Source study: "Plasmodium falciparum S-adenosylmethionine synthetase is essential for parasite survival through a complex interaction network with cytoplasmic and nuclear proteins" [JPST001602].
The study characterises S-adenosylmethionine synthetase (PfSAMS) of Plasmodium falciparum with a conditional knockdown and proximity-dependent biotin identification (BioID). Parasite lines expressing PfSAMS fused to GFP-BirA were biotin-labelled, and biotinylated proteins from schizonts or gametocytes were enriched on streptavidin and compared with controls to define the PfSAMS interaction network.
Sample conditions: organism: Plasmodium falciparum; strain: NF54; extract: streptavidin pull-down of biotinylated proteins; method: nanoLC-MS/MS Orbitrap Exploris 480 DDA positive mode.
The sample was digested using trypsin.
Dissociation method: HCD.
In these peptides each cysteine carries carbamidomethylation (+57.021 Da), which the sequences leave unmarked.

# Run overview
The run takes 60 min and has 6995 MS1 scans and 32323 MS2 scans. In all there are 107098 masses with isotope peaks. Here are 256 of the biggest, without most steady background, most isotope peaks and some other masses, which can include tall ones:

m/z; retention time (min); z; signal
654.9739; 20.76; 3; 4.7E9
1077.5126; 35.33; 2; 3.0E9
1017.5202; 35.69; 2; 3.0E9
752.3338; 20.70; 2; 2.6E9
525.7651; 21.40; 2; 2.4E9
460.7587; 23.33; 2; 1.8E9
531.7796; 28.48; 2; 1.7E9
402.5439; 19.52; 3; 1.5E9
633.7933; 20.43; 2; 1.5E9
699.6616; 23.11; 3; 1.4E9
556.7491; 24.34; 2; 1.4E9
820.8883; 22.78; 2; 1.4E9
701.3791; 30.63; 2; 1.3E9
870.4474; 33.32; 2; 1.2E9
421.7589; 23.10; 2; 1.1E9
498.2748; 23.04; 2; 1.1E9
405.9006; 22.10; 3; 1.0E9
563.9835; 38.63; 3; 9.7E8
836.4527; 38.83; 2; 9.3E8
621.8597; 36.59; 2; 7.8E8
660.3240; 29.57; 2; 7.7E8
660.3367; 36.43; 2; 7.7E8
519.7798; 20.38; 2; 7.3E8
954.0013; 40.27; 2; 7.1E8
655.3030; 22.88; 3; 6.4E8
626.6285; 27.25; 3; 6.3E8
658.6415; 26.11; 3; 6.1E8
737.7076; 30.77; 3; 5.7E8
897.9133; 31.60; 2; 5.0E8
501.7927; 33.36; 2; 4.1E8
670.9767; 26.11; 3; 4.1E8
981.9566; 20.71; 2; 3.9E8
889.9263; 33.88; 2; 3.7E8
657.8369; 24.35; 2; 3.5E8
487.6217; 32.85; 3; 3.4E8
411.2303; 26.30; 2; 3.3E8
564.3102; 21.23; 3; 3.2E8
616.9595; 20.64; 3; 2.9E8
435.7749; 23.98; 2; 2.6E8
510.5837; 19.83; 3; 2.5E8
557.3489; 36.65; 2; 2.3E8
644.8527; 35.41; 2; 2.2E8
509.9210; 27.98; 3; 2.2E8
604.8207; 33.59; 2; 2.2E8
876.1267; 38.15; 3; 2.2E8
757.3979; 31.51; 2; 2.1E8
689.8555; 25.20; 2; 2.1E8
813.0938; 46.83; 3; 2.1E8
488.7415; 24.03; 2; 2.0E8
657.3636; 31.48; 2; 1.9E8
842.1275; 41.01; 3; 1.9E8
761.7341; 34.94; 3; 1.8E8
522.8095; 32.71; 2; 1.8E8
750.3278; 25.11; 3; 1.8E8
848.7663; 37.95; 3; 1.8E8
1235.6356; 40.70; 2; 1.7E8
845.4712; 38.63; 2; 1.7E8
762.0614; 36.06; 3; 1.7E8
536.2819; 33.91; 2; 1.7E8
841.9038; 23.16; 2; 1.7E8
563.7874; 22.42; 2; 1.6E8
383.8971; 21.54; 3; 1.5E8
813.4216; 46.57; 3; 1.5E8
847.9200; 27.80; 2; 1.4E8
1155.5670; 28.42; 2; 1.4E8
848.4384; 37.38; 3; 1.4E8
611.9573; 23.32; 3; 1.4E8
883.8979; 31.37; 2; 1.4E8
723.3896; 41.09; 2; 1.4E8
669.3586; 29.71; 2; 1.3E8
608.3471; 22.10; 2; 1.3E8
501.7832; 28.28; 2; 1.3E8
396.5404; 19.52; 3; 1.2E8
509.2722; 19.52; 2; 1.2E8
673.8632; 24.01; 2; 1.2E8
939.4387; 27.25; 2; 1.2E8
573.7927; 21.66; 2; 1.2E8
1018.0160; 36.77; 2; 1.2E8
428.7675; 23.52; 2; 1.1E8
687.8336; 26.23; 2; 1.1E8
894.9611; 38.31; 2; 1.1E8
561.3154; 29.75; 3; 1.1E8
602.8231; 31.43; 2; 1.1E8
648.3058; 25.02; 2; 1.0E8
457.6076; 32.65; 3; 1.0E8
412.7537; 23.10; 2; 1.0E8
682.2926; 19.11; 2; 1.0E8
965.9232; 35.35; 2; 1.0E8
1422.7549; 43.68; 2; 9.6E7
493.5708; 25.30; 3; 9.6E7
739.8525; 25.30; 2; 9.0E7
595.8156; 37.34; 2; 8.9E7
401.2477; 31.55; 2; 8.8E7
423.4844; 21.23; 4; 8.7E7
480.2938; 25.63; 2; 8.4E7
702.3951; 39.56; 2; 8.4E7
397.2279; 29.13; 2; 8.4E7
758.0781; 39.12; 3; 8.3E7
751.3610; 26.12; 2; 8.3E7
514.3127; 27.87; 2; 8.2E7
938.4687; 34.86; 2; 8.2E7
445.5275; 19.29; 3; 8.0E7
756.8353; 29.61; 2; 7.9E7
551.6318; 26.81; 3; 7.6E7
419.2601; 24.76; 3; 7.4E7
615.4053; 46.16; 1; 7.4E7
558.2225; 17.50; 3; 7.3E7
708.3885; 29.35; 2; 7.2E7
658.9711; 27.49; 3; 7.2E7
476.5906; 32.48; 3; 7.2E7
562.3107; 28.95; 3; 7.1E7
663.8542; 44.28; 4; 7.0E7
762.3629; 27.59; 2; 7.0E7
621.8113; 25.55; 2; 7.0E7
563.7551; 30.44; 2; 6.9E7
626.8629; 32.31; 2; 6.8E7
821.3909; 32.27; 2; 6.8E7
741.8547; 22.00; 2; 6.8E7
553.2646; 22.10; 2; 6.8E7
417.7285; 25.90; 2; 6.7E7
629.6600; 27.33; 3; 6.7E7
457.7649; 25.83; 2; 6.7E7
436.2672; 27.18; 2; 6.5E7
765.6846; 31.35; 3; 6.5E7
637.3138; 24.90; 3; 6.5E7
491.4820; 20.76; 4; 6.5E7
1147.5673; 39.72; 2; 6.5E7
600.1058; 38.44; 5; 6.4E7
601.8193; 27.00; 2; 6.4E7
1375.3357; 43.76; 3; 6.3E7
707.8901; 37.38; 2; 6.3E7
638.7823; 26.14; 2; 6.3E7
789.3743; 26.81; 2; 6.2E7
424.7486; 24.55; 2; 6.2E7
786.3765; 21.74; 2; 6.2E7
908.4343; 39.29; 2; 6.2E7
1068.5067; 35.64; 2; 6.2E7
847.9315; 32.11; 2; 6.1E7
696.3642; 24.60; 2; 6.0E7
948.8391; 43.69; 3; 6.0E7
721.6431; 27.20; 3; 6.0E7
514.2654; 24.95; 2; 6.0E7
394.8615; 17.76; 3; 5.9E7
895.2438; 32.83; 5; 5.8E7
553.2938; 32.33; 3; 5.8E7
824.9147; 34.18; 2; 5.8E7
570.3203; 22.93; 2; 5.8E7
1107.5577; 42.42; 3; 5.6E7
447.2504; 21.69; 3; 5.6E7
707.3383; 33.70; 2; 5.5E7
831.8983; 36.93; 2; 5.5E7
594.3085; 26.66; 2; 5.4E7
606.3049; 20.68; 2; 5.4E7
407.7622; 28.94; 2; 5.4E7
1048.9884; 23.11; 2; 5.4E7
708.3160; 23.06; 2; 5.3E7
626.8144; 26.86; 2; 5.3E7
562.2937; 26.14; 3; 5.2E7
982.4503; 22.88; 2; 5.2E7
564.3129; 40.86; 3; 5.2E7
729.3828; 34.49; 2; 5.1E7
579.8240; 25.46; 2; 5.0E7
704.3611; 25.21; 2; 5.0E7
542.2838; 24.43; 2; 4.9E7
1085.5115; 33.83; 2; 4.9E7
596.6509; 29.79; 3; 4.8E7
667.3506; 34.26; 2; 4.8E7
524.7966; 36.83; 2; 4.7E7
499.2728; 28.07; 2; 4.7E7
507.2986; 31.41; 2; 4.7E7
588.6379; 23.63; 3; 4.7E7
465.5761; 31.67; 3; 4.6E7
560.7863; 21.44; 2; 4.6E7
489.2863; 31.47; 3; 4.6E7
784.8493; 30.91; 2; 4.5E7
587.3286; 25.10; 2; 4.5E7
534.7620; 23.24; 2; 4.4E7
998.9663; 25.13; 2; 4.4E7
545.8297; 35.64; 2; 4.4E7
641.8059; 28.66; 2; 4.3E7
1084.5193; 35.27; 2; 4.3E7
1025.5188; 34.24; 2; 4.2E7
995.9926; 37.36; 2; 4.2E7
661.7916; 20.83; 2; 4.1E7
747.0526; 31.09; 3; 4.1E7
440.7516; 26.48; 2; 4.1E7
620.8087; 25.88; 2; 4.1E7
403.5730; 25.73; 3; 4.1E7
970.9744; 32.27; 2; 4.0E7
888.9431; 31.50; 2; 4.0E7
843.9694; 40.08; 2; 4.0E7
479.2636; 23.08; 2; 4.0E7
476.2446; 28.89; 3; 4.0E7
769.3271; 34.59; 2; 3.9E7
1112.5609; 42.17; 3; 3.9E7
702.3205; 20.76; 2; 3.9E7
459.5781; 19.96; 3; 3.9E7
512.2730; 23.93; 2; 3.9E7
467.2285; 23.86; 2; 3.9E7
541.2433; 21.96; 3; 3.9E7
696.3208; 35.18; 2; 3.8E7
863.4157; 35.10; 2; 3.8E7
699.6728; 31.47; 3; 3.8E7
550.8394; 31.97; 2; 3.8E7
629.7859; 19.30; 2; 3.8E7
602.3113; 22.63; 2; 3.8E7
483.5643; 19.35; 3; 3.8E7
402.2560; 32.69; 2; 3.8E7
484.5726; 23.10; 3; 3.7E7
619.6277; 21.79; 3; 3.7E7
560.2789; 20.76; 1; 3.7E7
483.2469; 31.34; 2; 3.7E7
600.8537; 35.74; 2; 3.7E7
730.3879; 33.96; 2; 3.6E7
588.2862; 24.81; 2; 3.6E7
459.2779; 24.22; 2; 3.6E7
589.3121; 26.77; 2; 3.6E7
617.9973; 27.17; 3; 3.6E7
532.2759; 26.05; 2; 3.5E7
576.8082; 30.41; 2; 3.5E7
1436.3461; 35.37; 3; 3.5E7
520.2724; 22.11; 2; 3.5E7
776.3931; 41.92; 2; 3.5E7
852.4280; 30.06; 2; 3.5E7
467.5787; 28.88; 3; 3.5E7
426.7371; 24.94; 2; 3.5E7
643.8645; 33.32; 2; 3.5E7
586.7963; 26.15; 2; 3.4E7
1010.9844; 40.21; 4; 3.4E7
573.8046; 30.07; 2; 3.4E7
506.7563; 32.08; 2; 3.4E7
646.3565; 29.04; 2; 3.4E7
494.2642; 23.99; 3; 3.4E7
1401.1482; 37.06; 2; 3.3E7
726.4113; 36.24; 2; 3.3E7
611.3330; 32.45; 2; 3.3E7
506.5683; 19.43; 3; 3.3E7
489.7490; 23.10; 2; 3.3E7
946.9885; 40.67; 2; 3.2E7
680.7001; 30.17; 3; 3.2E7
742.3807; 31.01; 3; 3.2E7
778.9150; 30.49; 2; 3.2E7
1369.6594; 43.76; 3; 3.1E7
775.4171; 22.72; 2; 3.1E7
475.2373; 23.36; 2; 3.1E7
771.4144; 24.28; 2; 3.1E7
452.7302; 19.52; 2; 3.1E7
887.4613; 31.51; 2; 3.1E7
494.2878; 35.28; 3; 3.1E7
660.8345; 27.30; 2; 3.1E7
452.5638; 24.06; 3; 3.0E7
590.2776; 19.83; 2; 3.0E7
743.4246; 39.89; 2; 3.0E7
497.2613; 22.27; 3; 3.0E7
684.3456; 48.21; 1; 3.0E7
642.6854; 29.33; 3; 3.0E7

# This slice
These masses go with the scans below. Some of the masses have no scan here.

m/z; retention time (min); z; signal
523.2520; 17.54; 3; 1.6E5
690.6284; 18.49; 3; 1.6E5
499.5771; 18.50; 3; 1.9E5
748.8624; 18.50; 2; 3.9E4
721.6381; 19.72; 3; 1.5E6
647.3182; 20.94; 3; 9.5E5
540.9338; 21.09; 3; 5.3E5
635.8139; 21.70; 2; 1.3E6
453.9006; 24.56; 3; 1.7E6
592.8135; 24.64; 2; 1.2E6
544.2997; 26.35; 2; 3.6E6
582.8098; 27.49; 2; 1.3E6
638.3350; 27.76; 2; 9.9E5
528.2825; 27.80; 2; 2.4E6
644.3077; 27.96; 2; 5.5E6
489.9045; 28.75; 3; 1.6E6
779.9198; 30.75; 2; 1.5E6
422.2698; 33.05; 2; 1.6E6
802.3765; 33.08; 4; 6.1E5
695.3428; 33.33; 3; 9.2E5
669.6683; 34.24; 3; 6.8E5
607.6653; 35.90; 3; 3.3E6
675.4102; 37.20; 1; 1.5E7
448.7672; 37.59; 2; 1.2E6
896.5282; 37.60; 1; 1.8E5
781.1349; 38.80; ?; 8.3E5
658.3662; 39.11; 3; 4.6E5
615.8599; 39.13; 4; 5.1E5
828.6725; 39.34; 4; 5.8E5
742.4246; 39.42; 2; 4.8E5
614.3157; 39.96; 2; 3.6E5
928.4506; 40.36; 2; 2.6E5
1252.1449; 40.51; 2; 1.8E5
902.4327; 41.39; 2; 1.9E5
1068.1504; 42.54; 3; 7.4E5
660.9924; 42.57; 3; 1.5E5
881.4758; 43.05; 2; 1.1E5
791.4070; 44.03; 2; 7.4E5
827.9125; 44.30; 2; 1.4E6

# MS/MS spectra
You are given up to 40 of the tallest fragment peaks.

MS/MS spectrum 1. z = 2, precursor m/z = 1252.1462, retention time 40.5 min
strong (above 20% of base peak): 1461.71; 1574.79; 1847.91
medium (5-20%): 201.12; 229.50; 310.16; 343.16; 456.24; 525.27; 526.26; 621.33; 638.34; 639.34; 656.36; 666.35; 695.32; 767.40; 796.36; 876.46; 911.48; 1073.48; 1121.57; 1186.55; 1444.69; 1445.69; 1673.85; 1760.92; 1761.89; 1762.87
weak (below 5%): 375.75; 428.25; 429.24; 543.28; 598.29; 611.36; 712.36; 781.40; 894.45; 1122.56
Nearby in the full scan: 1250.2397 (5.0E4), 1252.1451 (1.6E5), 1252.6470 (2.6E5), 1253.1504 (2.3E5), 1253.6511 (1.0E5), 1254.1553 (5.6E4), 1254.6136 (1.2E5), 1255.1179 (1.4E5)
Peaks accounted for: 201.12 b2; 343.16 int. LDN; 429.24 b4; 456.24 int. ILDN; 525.27 b5-H2O; 526.26 b5-NH3; 543.28 b5; 638.34 b6-H2O; 639.34 b6-NH3; 656.36 b6; 666.35 y5; 695.32 int. PNEK[+226.0776]; 767.40 y6; 796.36 int. PNEK[+226.0776]T; 911.48 b9-H2O; 1121.57 y7; 1444.69 y10-NH3; 1445.69 y10-NH3 isotope; 1461.71 y10; 1574.79 y11; 1673.85 y12; 1760.92 y13; 1847.91 y14
ID: SILDNISSVIPNEK[+226.0776]TYNLEK (probable)

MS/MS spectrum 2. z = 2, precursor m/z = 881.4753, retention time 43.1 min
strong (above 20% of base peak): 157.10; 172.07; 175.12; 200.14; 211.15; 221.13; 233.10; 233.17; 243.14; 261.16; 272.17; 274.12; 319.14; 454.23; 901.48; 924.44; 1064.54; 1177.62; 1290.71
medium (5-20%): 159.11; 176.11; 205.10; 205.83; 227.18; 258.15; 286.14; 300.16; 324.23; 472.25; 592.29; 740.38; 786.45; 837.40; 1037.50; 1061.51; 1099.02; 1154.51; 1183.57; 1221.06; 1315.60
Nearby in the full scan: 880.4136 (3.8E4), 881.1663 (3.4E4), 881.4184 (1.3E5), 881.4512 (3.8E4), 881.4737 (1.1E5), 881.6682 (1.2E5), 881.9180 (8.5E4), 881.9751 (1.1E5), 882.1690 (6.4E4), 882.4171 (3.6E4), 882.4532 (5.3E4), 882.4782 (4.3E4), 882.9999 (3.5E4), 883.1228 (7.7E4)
Peaks accounted for: 159.11 a2; 175.12 y1; 286.14 int. DGL; 454.23 b5-H2O; 472.25 b5; 786.45 y6; 901.48 y7; 1064.54 y8; 1177.62 y9; 1290.71 y10
ID: SVDGLIIYDILQEQR (probable)

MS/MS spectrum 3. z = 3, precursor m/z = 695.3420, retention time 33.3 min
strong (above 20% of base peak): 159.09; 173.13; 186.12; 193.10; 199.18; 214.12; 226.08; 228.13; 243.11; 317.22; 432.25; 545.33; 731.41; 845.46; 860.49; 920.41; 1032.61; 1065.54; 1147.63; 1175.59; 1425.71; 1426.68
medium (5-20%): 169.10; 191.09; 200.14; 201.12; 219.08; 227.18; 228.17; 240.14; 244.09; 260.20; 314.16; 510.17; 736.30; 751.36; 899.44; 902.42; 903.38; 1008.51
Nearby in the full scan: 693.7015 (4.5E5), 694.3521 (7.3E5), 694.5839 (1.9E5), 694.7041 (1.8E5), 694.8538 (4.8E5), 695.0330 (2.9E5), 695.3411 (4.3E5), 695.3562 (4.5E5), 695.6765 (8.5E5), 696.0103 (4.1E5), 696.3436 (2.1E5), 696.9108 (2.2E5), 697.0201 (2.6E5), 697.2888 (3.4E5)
Peaks accounted for: 159.09 immonium W; 214.12 int. GVG; 240.14 b2-NH3; 260.20 y2; 317.22 y3; 432.25 y4; 545.33 y5; 731.41 y6; 845.46 y7; 903.38 b8-NH3; 920.41 b8; 1008.51 y8; 1065.54 y9
ID: QKEQFSDGVGYNWIDGLK (secure)

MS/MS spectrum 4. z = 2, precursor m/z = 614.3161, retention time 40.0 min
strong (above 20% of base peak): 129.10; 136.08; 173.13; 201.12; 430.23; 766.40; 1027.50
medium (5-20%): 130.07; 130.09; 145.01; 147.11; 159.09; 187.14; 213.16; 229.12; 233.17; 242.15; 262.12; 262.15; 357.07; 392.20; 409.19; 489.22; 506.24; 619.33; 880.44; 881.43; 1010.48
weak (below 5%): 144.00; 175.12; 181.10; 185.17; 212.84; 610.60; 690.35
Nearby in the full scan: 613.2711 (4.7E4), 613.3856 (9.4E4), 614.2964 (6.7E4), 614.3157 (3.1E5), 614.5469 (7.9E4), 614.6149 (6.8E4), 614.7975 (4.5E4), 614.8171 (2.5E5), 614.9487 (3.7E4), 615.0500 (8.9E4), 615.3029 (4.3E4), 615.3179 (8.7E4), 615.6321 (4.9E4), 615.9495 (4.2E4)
Peaks accounted for: 129.10 y1-H2O; 130.09 y1-NH3; 147.11 y1; 173.13 a2; 201.12 b2; 262.12 int. FN; 392.20 y3; 409.19 int. FNF; 489.22 y4-NH3; 506.24 y4; 619.33 y5; 766.40 y6; 880.44 y7; 1010.48 y8-NH3; 1027.50 y8
ID: SIFNFLNNMK (secure)

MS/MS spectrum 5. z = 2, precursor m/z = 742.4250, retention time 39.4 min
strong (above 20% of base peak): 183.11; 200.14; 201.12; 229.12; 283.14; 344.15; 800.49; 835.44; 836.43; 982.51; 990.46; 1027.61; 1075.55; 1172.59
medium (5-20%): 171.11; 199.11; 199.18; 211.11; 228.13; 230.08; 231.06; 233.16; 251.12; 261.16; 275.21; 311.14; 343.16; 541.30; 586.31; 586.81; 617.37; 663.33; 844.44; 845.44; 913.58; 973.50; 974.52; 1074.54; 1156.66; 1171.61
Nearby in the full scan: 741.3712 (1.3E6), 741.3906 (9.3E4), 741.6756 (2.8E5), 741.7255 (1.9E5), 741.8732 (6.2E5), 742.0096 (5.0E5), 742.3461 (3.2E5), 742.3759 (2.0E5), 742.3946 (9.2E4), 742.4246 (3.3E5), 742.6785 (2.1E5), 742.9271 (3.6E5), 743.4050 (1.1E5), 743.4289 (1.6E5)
Peaks accounted for: 201.12 a2; 211.11 b2-H2O; 229.12 b2; 343.16 int. VEN; 344.15 int. DVE; 800.49 y7; 913.58 y8; 1027.61 y9; 1156.66 y10
ID: IDVENIGIQELLK (secure)

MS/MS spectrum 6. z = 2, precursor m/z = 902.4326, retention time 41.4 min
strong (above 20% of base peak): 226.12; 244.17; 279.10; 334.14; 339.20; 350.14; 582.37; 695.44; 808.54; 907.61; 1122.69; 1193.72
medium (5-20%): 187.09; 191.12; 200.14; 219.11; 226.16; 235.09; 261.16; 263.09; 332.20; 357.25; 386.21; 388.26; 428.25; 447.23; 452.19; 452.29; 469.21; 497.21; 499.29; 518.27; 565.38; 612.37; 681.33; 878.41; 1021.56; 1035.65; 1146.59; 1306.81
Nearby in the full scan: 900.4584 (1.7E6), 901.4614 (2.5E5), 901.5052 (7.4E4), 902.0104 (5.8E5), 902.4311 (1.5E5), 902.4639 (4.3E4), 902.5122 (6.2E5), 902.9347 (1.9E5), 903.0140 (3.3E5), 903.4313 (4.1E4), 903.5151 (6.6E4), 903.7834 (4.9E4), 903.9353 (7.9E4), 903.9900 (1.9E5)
Peaks accounted for: 235.09 a2; 263.09 b2; 388.26 y3; 1021.56 y8
ID: MMEYDIMNQLFLQK (outside chance)

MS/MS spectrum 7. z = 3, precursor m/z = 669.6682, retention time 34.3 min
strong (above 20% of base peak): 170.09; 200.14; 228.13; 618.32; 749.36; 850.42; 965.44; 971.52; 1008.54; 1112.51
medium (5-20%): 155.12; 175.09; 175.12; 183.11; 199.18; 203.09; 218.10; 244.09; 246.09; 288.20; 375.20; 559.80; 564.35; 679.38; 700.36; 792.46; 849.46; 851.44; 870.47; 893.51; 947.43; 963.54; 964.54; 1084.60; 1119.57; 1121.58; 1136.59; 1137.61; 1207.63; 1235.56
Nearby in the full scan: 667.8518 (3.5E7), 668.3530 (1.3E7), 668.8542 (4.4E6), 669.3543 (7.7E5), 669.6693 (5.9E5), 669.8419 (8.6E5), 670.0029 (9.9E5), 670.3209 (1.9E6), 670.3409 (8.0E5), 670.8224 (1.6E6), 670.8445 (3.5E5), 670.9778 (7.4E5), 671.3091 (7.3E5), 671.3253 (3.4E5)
Peaks accounted for: 218.10 a2; 246.09 b2; 700.36 y6; 870.47 y8; 971.52 y9; 1084.60 y10
ID: NMYSANELITGITSDHLK (probable)
Apparently also in the isolation window: MAQDTLDYILR (2+, m/z 669.84): 175.12 y1; 203.09 b2; 288.20 y2; 564.35 y4; 679.38 y5; 792.46 y6; 893.51 y7; 1008.54 y8; 1207.63 y10

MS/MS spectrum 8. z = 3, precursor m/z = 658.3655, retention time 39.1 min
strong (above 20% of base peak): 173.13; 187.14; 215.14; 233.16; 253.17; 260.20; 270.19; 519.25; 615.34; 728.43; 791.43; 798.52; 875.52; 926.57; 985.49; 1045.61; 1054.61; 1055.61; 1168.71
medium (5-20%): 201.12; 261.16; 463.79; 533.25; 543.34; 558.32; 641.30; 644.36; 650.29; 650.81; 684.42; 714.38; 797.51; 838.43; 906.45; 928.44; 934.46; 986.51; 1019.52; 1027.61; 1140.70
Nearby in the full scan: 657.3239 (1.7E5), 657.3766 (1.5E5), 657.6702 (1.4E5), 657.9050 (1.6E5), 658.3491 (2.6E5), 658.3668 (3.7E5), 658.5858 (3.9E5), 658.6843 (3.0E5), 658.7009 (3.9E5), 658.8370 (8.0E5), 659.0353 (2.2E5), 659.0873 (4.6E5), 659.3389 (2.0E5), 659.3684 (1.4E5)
Peaks accounted for: 558.32 y6; 615.34 y7; 728.43 y8; 838.43 b8; 985.49 b9
ID: DPEKPIGTFLFLGPTGVGK (probable)

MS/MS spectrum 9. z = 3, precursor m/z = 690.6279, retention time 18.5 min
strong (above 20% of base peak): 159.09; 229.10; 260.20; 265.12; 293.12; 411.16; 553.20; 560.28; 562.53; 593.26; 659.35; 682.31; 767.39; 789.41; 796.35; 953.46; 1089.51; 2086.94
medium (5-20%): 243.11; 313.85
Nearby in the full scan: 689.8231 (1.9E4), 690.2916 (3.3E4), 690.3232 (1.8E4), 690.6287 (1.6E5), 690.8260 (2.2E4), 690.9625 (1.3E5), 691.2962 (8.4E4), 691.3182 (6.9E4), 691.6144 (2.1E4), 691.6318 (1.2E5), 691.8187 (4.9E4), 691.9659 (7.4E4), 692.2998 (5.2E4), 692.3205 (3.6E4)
Peaks accounted for: 159.09 immonium W; 229.10 int. NN; 260.20 y2; 265.12 a2; 293.12 b2; 593.26 y15^3+; 682.31 y12^2+; 789.41 y7; 796.35 y14^2+; 1089.51 y10
ID: YEWNNNCANDGDNKDIK (probable)

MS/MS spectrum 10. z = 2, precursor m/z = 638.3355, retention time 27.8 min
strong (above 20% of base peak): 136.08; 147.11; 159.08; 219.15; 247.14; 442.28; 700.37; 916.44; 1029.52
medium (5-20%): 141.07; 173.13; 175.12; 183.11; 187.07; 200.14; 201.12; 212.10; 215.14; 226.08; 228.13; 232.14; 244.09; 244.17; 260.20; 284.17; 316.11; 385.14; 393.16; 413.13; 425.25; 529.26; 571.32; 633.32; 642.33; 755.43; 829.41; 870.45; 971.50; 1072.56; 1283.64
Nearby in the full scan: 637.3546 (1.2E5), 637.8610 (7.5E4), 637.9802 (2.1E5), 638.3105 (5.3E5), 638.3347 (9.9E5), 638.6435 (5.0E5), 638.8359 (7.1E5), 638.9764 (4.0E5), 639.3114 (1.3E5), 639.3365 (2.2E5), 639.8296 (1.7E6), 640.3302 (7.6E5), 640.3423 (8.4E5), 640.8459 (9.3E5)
Peaks accounted for: 173.13 int. IS-CO; 175.12 y1; 183.11 int. IS-H2O; 201.12 int. IS; 219.15 a2; 232.14 y2; 247.14 b2; 425.25 y4-NH3; 442.28 y4; 571.32 y5; 700.37 y6; 829.41 y7; 916.44 y8; 1029.52 y9
ID: FVISEEEPIGR (secure)

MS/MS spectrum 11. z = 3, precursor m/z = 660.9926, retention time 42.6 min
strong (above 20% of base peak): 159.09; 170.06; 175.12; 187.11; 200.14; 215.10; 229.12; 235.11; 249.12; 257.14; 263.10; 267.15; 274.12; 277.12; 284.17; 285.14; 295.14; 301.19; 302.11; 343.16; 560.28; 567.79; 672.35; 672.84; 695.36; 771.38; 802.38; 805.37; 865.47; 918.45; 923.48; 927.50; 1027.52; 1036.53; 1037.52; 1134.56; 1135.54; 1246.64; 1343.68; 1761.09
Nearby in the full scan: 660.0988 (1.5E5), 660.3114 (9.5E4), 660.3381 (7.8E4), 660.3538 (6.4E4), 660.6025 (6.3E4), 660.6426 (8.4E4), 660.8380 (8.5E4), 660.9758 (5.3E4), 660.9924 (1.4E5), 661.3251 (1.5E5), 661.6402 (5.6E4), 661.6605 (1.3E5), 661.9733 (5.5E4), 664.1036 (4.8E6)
Peaks accounted for: 187.11 a2; 215.10 b2; 267.15 y2-NH3; 284.17 y2; 672.35 y11^2+; 805.37 y6; 918.45 y7; 1246.64 y10; 1343.68 y11
ID: VDFEFPTNILNFEMHK (probable)

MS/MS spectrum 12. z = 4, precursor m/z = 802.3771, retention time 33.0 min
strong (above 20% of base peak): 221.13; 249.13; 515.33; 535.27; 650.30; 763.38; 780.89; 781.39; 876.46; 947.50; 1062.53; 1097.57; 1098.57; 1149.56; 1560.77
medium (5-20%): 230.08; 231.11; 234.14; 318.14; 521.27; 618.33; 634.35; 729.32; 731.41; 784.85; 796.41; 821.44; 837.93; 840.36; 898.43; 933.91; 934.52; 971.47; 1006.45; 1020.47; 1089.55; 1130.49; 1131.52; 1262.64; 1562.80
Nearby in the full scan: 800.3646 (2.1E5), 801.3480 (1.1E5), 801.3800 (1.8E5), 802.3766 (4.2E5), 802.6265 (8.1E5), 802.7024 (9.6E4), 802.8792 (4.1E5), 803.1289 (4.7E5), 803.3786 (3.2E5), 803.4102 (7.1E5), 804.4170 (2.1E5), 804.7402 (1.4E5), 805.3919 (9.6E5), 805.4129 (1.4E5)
Peaks accounted for: 221.13 a2; 231.11 b2-H2O; 249.13 b2; 318.14 b3-H2O; 535.27 y4; 650.30 y5; 763.38 y6; 876.46 y7; 947.50 y8; 1020.47 y27^3+; 1062.53 y9; 1130.49 b20^2+; 1149.56 y10; 1262.64 y11
ID: FTSESVNEGHPDKICDQISDAILDSCLR (probable)

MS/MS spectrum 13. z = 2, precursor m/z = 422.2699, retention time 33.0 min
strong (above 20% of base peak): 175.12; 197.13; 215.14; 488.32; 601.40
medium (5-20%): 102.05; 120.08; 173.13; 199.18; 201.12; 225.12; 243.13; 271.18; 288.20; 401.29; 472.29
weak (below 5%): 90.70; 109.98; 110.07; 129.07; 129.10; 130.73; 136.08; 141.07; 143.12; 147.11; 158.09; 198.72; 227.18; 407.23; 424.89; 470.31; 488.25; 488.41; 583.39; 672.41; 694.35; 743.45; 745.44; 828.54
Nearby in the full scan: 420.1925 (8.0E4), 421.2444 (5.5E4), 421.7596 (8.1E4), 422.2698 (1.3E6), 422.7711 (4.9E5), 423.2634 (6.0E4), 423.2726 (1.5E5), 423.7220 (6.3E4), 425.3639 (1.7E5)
Peaks accounted for: 102.05 a1; 158.09 y1-NH3; 173.13 int. IS-CO; 175.12 y1; 199.18 int. LI-CO; 201.12 int. IS; 215.14 a2; 225.12 b2-H2O; 227.18 int. LI; 243.13 b2; 271.18 y2-NH3; 288.20 y2; 401.29 y3; 470.31 y4-H2O; 488.32 y4; 583.39 y5-H2O; 601.40 y5
ID: ELISLLR (secure)

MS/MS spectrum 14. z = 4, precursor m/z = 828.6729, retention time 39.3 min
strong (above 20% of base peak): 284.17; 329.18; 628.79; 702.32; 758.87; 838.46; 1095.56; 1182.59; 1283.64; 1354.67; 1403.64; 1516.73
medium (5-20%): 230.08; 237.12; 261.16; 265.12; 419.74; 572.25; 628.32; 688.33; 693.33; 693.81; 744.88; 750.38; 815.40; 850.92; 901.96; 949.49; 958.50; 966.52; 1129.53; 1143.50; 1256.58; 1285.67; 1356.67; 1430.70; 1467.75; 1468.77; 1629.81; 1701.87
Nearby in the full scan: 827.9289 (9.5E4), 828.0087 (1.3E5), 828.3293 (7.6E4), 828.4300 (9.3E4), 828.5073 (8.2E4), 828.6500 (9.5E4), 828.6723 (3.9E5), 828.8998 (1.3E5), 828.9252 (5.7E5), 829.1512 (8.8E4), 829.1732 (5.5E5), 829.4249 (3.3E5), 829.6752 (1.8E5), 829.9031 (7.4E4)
Peaks accounted for: 261.16 int. LF; 284.17 y2; 329.18 b3; 419.74 y7^2+; 628.32 y5; 838.46 y7; 949.49 y8-NH3; 966.52 y8; 1095.56 y9; 1182.59 y10; 1283.64 y11; 1354.67 y12; 1467.75 y13; 1468.77 y13 isotope
ID: TNIPSNEDLTRDDLFLIATSEQPLCALHK (probable)

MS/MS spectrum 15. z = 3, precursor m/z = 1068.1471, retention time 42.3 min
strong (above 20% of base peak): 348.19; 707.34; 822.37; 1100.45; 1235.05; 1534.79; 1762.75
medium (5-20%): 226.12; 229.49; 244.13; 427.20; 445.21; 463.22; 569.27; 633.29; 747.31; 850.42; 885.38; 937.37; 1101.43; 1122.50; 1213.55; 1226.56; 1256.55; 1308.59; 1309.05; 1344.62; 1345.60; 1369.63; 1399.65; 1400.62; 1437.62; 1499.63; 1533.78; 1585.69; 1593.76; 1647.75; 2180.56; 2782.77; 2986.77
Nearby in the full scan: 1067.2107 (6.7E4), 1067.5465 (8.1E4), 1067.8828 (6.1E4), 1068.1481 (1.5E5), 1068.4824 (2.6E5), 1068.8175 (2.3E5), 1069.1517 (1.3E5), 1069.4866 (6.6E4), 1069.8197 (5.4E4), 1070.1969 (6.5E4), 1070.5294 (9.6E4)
Peaks accounted for: 226.12 b3-H2O; 244.13 b3; 348.19 y3; 445.21 y4-H2O; 463.22 y4; 569.27 b7-H2O; 707.34 y6; 747.31 int. PQCVFD; 822.37 y7; 937.37 y8; 1100.45 y9; 1122.50 y18^2+; 1213.55 y10; 1235.05 y20^2+; 1308.59 y21^2+; 1399.65 y12; 1585.69 y13
ID: AATSGQAFPQCVFDHWSVLYDDPFDSNK (probable)

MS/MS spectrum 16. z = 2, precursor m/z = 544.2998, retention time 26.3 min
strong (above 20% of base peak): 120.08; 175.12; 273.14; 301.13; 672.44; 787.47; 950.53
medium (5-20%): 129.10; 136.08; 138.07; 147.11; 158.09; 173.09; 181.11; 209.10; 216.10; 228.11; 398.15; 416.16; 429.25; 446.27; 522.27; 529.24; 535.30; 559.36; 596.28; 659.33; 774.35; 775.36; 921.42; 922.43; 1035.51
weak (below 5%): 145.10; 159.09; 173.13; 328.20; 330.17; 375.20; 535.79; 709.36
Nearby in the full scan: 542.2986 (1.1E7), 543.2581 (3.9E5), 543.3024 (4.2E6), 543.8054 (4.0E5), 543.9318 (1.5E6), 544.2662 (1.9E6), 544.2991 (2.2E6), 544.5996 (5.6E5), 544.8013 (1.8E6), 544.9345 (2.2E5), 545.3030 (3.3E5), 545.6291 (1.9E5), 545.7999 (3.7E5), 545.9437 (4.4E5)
Peaks accounted for: 136.08 immonium Y; 158.09 y1-NH3; 175.12 y1; 273.14 a2; 301.13 b2; 328.20 y3-NH3; 398.15 b3-H2O; 416.16 b3; 429.25 y4-NH3; 446.27 y4; 529.24 b4; 535.30 precursor-H2O^2+; 535.79 precursor-NH3^2+; 559.36 y5; 672.44 y6; 787.47 y7; 950.53 y8
ID: HYDLITGIR (secure)
Apparently also in the isolation window: HATASQLFDHFAER (3+, m/z 543.93): 209.10 b2; 375.20 y3; 522.27 y4; 596.28 b6; 659.33 y5; 709.36 b7; 774.35 y6; 921.42 y7

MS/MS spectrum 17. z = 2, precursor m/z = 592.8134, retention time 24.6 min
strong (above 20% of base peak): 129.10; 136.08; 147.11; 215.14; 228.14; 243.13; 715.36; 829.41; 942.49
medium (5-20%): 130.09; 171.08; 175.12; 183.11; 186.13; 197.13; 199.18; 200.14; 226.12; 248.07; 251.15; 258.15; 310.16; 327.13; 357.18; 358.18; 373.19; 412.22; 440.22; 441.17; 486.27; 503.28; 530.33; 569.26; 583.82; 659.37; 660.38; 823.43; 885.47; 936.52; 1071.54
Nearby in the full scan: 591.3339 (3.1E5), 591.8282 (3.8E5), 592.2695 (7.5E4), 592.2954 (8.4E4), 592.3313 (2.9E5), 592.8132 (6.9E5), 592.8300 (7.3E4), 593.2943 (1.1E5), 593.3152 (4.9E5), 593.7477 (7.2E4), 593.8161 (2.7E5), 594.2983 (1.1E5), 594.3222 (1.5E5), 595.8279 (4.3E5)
Peaks accounted for: 129.10 y1-H2O; 130.09 y1-NH3; 147.11 y1; 200.14 int. IN-CO; 215.14 a2; 228.14 int. IN; 243.13 b2; 258.15 y2-H2O; 327.13 int. NPD; 357.18 int. EIN; 358.18 y6^2+; 440.22 int. INPD; 441.17 int. NPDN; 503.28 y4; 569.26 int. PDNIE; 715.36 y6; 829.41 y7; 942.49 y8; 1071.54 y9
ID: IEINPDNIEK (secure)

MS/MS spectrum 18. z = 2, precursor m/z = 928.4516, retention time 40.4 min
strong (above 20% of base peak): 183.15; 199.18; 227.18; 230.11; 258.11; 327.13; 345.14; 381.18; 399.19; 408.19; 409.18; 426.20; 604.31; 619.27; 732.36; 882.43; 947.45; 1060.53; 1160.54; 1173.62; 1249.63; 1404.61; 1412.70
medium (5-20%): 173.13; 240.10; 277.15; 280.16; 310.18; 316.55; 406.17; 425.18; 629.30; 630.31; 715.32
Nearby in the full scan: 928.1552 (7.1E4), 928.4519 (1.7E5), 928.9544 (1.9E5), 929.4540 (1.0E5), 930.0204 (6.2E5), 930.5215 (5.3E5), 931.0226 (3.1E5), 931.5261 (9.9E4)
Peaks accounted for: 230.11 a2; 240.10 b2-H2O; 258.11 b2; 310.18 y2; 327.13 b3-H2O; 345.14 b3; 426.20 b4-H2O; 604.31 y4; 1249.63 y10; 1412.70 y11
ID: QESVYPSALNYFFYK (probable)

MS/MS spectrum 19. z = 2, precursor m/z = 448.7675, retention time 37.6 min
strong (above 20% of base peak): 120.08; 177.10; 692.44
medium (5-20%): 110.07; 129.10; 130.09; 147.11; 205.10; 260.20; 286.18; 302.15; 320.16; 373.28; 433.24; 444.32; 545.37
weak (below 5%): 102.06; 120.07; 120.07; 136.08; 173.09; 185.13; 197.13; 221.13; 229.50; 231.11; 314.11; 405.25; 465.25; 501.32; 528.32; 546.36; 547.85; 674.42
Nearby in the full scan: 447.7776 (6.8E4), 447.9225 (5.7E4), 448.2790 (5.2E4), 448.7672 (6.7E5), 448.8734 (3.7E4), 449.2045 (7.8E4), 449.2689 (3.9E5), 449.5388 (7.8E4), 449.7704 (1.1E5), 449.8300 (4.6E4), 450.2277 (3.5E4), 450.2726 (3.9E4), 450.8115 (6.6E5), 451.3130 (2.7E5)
Peaks accounted for: 120.08 immonium F; 129.10 y1-H2O; 130.09 y1-NH3; 147.11 y1; 173.09 int. TA; 177.10 a2; 185.13 int. AL; 205.10 b2; 260.20 y2; 286.18 int. TAL; 302.15 int. FTA-H2O; 320.16 int. FTA; 373.28 y3; 433.24 int. FTAL; 444.32 y4; 545.37 y5; 674.42 y6-H2O; 692.44 y6
ID: GFFTALLK (secure)

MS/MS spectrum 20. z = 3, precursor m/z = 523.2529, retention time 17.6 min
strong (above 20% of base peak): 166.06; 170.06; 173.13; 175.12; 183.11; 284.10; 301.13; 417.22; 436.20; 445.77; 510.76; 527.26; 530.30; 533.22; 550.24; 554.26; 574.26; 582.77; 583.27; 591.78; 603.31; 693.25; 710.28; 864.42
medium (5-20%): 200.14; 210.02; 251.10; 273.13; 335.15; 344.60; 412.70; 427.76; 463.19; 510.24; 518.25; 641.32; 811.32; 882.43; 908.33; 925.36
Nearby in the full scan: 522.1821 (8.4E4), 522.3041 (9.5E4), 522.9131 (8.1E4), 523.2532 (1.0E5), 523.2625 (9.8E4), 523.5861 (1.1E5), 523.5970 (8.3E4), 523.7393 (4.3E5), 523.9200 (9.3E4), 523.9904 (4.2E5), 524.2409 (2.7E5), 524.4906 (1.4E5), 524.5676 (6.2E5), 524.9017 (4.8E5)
Peaks accounted for: 175.12 y1; 200.14 a2; 417.22 y3; 463.19 b8^2+; 530.30 y4; 811.32 b7; 908.33 b8-NH3; 925.36 b8
ID: NIHGCDNNIIQNR (probable)

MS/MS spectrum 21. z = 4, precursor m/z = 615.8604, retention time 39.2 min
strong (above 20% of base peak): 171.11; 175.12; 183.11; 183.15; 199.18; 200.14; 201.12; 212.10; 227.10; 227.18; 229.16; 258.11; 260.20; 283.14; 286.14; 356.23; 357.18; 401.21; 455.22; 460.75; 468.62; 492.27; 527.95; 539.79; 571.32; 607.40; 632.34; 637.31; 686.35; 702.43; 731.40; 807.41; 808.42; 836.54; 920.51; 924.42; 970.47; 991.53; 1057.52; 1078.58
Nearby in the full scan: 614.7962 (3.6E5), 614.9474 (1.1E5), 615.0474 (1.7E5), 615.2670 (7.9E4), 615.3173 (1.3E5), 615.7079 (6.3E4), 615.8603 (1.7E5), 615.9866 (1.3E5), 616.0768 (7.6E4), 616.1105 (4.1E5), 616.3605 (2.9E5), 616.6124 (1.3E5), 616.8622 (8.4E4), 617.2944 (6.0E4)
Peaks accounted for: 199.18 a2; 227.18 b2; 260.20 y2; 356.23 b3; 468.62 y12^3+; 607.40 y5; 632.34 b5; 702.43 y12^2+; 731.40 b6; 836.54 y7
ID: LLEFEVVNIPEVEITKPHIIK (probable)

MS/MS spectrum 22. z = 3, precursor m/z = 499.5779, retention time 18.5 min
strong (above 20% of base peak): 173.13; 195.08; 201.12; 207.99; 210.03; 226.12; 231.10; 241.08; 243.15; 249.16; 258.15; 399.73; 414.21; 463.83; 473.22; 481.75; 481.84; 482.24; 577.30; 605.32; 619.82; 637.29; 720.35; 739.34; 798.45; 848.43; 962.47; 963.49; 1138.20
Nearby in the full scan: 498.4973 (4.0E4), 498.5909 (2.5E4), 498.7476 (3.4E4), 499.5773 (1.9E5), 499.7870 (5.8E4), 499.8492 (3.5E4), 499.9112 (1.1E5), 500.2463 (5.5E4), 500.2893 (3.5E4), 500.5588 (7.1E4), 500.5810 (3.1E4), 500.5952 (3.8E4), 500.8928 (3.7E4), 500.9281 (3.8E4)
Peaks accounted for: 231.10 a2; 241.08 b2-H2O; 258.15 y2-H2O; 481.75 y8^2+; 482.24 y8^2+ isotope; 605.32 y5; 619.82 y10^2+; 720.35 y6; 848.43 y7; 962.47 y8
ID: EEYINKDDTLEK (probable)

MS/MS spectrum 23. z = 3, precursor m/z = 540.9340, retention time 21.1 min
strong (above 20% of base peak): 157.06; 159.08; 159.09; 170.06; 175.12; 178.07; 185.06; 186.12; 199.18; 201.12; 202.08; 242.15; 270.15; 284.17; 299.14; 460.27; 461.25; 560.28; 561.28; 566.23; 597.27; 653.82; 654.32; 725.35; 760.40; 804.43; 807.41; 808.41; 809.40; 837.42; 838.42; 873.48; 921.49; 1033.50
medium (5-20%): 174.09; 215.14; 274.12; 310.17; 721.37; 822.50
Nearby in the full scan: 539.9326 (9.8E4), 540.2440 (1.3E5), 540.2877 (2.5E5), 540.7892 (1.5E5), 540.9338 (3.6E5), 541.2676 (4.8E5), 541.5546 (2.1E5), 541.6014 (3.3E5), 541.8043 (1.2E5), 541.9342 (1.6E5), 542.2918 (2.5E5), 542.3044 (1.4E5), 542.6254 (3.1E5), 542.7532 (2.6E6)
Peaks accounted for: 174.09 a2; 185.06 b2-NH3; 202.08 b2; 597.27 y9^2+; 653.82 y10^2+; 760.40 y6; 873.48 y7; 1033.50 y8
ID: SNIICCINQENKK (secure)

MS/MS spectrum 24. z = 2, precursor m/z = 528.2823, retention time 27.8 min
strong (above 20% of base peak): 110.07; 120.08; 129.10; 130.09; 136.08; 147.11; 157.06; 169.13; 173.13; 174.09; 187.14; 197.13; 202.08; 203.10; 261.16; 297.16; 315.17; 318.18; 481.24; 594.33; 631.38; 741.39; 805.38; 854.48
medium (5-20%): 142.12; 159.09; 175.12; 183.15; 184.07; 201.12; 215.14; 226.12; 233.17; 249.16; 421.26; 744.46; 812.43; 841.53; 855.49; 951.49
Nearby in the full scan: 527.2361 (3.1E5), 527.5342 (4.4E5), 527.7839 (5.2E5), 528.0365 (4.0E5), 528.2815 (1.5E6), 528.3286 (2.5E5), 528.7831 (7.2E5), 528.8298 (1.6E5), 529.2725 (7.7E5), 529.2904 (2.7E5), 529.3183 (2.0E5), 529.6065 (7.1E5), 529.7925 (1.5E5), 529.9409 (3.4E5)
Peaks accounted for: 120.08 immonium F; 129.10 y1-H2O; 130.09 y1-NH3; 136.08 immonium Y; 147.11 y1; 173.13 int. SL-CO; 174.09 a2; 184.07 b2-H2O; 201.12 int. SL; 202.08 b2; 261.16 y2; 297.16 b3-H2O; 315.17 b3; 318.18 y3; 481.24 y4; 594.33 y5; 741.39 y6; 854.48 y7
ID: NSLFLYGNK (secure)

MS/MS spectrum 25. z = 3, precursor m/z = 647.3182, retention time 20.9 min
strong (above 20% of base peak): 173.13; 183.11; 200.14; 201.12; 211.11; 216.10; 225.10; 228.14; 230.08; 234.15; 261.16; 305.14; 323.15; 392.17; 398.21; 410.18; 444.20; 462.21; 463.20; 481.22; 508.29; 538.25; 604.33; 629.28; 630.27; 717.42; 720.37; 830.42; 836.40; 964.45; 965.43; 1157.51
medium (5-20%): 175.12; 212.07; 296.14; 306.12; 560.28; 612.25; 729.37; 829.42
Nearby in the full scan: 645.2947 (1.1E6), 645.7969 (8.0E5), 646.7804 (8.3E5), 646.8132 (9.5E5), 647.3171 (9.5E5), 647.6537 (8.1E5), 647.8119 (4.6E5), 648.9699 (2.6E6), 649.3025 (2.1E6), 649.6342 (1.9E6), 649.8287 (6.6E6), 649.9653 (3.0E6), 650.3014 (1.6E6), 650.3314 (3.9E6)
Peaks accounted for: 200.14 a2; 211.11 b2-NH3; 228.14 b2; 261.16 y2; 398.21 y3; 1157.51 y10
ID: INITNNICNNNSGIHNK (probable)

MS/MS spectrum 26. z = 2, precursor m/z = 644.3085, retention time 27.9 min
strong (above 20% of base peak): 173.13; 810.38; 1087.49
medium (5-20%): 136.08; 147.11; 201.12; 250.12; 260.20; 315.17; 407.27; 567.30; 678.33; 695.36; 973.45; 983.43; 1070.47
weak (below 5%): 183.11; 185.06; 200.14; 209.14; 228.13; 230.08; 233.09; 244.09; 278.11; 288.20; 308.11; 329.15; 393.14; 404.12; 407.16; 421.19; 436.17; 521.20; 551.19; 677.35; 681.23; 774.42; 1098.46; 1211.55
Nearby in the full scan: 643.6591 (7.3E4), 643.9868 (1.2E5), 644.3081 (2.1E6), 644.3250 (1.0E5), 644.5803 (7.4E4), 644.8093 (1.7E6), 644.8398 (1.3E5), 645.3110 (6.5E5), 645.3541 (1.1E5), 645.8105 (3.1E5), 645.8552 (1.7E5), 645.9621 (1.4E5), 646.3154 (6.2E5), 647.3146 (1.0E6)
Peaks accounted for: 136.08 immonium Y; 147.11 y1; 173.13 a2; 183.11 b2-H2O; 200.14 int. LN-CO; 201.12 b2; 228.13 int. LN; 244.09 int. DQ; 250.12 int. NY-CO; 260.20 y2; 278.11 int. NY; 308.11 int. CF; 315.17 b3; 393.14 int. NYD; 404.12 int. DQC; 407.16 int. YDQ; 407.27 y3; 421.19 int. CFL; 436.17 int. QCF; 521.20 int. NYDQ; 551.19 int. DQCF; 567.30 y4; 678.33 y5-NH3; 695.36 y5; 810.38 y6; 973.45 y7; 1070.47 y8-NH3; 1087.49 y8
ID: SLNYDQCFLK (secure)

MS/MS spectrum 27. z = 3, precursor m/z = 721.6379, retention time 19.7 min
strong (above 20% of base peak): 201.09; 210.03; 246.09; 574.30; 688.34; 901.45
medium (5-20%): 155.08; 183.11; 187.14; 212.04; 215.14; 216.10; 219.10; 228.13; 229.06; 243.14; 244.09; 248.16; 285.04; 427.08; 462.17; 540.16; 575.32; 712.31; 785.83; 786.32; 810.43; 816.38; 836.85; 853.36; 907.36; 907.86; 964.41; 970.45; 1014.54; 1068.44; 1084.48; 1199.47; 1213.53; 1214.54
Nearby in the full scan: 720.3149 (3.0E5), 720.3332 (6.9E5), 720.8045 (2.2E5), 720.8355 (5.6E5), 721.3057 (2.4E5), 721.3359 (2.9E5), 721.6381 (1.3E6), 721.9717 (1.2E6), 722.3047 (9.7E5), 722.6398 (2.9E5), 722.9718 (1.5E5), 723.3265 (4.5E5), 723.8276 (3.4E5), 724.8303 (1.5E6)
Peaks accounted for: 201.09 y2-H2O; 219.10 y2; 229.06 b2-NH3; 246.09 b2; 462.17 b4; 712.31 b6; 785.83 b13^2+; 786.32 y13-NH3^2+; 907.36 b15-H2O^2+; 907.86 b15-NH3^2+; 964.41 b16-NH3^2+; 1199.47 b10
ID: MNTDIHNEEDKNECTIEA (probable)

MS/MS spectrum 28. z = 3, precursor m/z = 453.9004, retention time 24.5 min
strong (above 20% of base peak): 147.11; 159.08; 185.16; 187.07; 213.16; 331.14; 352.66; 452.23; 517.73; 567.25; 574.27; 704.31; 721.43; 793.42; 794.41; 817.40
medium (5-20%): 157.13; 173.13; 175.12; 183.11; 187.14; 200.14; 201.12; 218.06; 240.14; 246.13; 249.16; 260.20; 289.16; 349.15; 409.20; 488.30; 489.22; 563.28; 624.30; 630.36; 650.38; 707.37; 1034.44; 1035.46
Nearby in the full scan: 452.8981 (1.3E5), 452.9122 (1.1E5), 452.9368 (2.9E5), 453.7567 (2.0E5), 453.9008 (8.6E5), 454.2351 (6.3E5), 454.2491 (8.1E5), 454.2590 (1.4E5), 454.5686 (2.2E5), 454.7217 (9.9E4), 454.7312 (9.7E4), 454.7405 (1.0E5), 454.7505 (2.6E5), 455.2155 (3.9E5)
Peaks accounted for: 175.12 y1; 185.16 a2; 213.16 b2; 218.06 int. GC; 289.16 y3; 331.14 int. LGC; 352.66 y6^2+; 409.20 y7^2+; 452.23 y4; 489.22 y8^2+; 517.73 y9^2+; 567.25 y5; 574.27 y10^2+; 704.31 y6; 817.40 y7; 1034.44 y9
ID: IVLGCIHDYGGR (secure)

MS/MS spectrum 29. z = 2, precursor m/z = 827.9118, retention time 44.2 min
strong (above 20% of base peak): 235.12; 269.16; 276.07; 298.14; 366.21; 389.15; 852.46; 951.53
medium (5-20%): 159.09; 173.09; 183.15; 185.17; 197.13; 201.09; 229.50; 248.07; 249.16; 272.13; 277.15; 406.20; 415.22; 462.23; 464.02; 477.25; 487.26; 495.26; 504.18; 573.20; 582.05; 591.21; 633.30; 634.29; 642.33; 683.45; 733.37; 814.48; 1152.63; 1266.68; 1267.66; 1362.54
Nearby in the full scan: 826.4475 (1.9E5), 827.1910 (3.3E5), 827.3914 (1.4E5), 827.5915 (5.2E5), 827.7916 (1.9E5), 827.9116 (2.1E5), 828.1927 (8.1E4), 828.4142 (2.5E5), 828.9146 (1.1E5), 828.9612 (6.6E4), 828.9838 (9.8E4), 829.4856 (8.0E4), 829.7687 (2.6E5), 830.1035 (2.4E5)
Peaks accounted for: 197.13 int. VP; 235.12 int. PH; 248.07 a2; 269.16 y2; 276.07 b2; 366.21 y3; 389.15 b3; 477.25 y4-H2O; 487.26 int. PIFE; 495.26 y4; 504.18 b4; 573.20 b5-H2O; 591.21 b5; 642.33 y5; 852.46 y7; 951.53 y8; 1266.68 y11
ID: DCIDSIVPIFEPHI (secure)

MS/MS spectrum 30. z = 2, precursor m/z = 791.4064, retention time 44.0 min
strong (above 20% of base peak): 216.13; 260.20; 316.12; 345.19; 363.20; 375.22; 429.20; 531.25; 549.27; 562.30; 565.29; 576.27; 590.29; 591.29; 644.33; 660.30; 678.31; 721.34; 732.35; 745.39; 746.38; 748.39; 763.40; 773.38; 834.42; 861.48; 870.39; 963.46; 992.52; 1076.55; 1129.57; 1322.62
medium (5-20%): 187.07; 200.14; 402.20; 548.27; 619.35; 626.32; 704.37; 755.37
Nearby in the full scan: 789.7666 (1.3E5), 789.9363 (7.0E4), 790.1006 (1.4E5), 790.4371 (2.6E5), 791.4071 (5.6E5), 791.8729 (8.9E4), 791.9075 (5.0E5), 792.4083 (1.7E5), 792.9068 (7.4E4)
Peaks accounted for: 260.20 y2; 375.22 y3; 562.30 a5; 565.29 y9^2+; 590.29 b5; 619.35 y5; 721.34 b6; 748.39 y6; 834.42 b7; 861.48 y7; 963.46 b8; 992.52 y8; 1076.55 b9; 1129.57 y9; 1322.62 b11
ID: [-17.0265]-QIDLHMIEIMDIK (secure)

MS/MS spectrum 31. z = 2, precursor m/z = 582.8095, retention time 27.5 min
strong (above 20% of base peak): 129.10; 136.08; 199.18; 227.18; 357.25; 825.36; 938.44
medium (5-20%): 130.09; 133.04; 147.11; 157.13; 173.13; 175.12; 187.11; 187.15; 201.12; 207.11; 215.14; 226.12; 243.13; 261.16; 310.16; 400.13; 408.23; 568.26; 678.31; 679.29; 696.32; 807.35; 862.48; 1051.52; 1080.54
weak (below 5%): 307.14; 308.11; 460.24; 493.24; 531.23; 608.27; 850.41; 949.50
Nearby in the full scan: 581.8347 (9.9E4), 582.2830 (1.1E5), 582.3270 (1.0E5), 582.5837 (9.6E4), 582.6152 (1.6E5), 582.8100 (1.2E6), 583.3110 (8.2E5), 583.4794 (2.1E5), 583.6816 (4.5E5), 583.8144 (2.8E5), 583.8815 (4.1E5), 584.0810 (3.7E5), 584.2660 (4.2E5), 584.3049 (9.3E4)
Peaks accounted for: 129.10 y1-H2O; 130.09 y1-NH3; 133.04 immonium C(cam); 147.11 y1; 199.18 a2; 215.14 int. IE-CO; 227.18 b2; 243.13 int. IE; 261.16 y2; 308.11 int. CF; 408.23 y3; 531.23 int. IEQC; 568.26 y4; 679.29 y5-NH3; 696.32 y5; 807.35 y6-H2O; 825.36 y6; 938.44 y7; 1051.52 y8
ID: LLIEQCFNK (secure)

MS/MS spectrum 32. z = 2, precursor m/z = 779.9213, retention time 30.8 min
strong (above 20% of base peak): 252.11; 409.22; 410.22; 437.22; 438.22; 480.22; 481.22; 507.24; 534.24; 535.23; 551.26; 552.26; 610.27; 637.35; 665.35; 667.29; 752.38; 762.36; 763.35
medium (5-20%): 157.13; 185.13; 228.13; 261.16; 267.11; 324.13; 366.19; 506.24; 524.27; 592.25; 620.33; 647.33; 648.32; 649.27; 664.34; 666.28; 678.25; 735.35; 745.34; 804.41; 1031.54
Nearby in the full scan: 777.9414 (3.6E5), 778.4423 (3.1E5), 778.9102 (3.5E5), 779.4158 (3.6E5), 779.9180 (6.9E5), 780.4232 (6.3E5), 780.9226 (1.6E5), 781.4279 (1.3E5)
Peaks accounted for: 157.13 a2; 185.13 b2; 261.16 y2; 804.41 y7; 1031.54 y9
ID: IAETLNIDESVLNK (probable)

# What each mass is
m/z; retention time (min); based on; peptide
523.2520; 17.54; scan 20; NIHGCDNNIIQNR
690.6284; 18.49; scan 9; YEWNNNCANDGDNKDIK
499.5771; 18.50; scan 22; EEYINKDDTLEK
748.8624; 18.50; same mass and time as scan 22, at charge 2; EEYINKDDTLEK
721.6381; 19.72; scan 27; MNTDIHNEEDKNECTIEA
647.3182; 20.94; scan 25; INITNNICNNNSGIHNK
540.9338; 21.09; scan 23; SNIICCINQENKK
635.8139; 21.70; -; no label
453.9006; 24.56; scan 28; IVLGCIHDYGGR
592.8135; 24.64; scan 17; IEINPDNIEK
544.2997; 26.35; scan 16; HYDLITGIR
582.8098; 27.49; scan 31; LLIEQCFNK
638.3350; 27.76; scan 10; FVISEEEPIGR
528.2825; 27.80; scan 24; NSLFLYGNK
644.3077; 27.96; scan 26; SLNYDQCFLK
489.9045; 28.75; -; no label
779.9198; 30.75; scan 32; IAETLNIDESVLNK
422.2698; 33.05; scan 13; ELISLLR
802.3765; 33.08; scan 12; FTSESVNEGHPDKICDQISDAILDSCLR
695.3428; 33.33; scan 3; QKEQFSDGVGYNWIDGLK
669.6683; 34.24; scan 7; NMYSANELITGITSDHLK
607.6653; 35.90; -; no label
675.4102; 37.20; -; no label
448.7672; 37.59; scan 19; GFFTALLK
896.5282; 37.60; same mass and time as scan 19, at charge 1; GFFTALLK
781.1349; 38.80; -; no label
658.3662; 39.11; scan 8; DPEKPIGTFLFLGPTGVGK
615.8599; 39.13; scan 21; LLEFEVVNIPEVEITKPHIIK
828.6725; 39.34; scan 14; TNIPSNEDLTRDDLFLIATSEQPLCALHK
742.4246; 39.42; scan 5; IDVENIGIQELLK
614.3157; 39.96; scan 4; SIFNFLNNMK
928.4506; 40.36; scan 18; QESVYPSALNYFFYK
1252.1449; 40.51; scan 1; SILDNISSVIPNEK[+226.0776]TYNLEK
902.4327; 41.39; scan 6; MMEYDIMNQLFLQK (only a guess)
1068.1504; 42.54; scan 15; AATSGQAFPQCVFDHWSVLYDDPFDSNK
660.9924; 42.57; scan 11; VDFEFPTNILNFEMHK
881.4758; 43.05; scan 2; SVDGLIIYDILQEQR
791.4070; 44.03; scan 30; [-17.0265]-QIDLHMIEIMDIK
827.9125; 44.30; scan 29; DCIDSIVPIFEPHI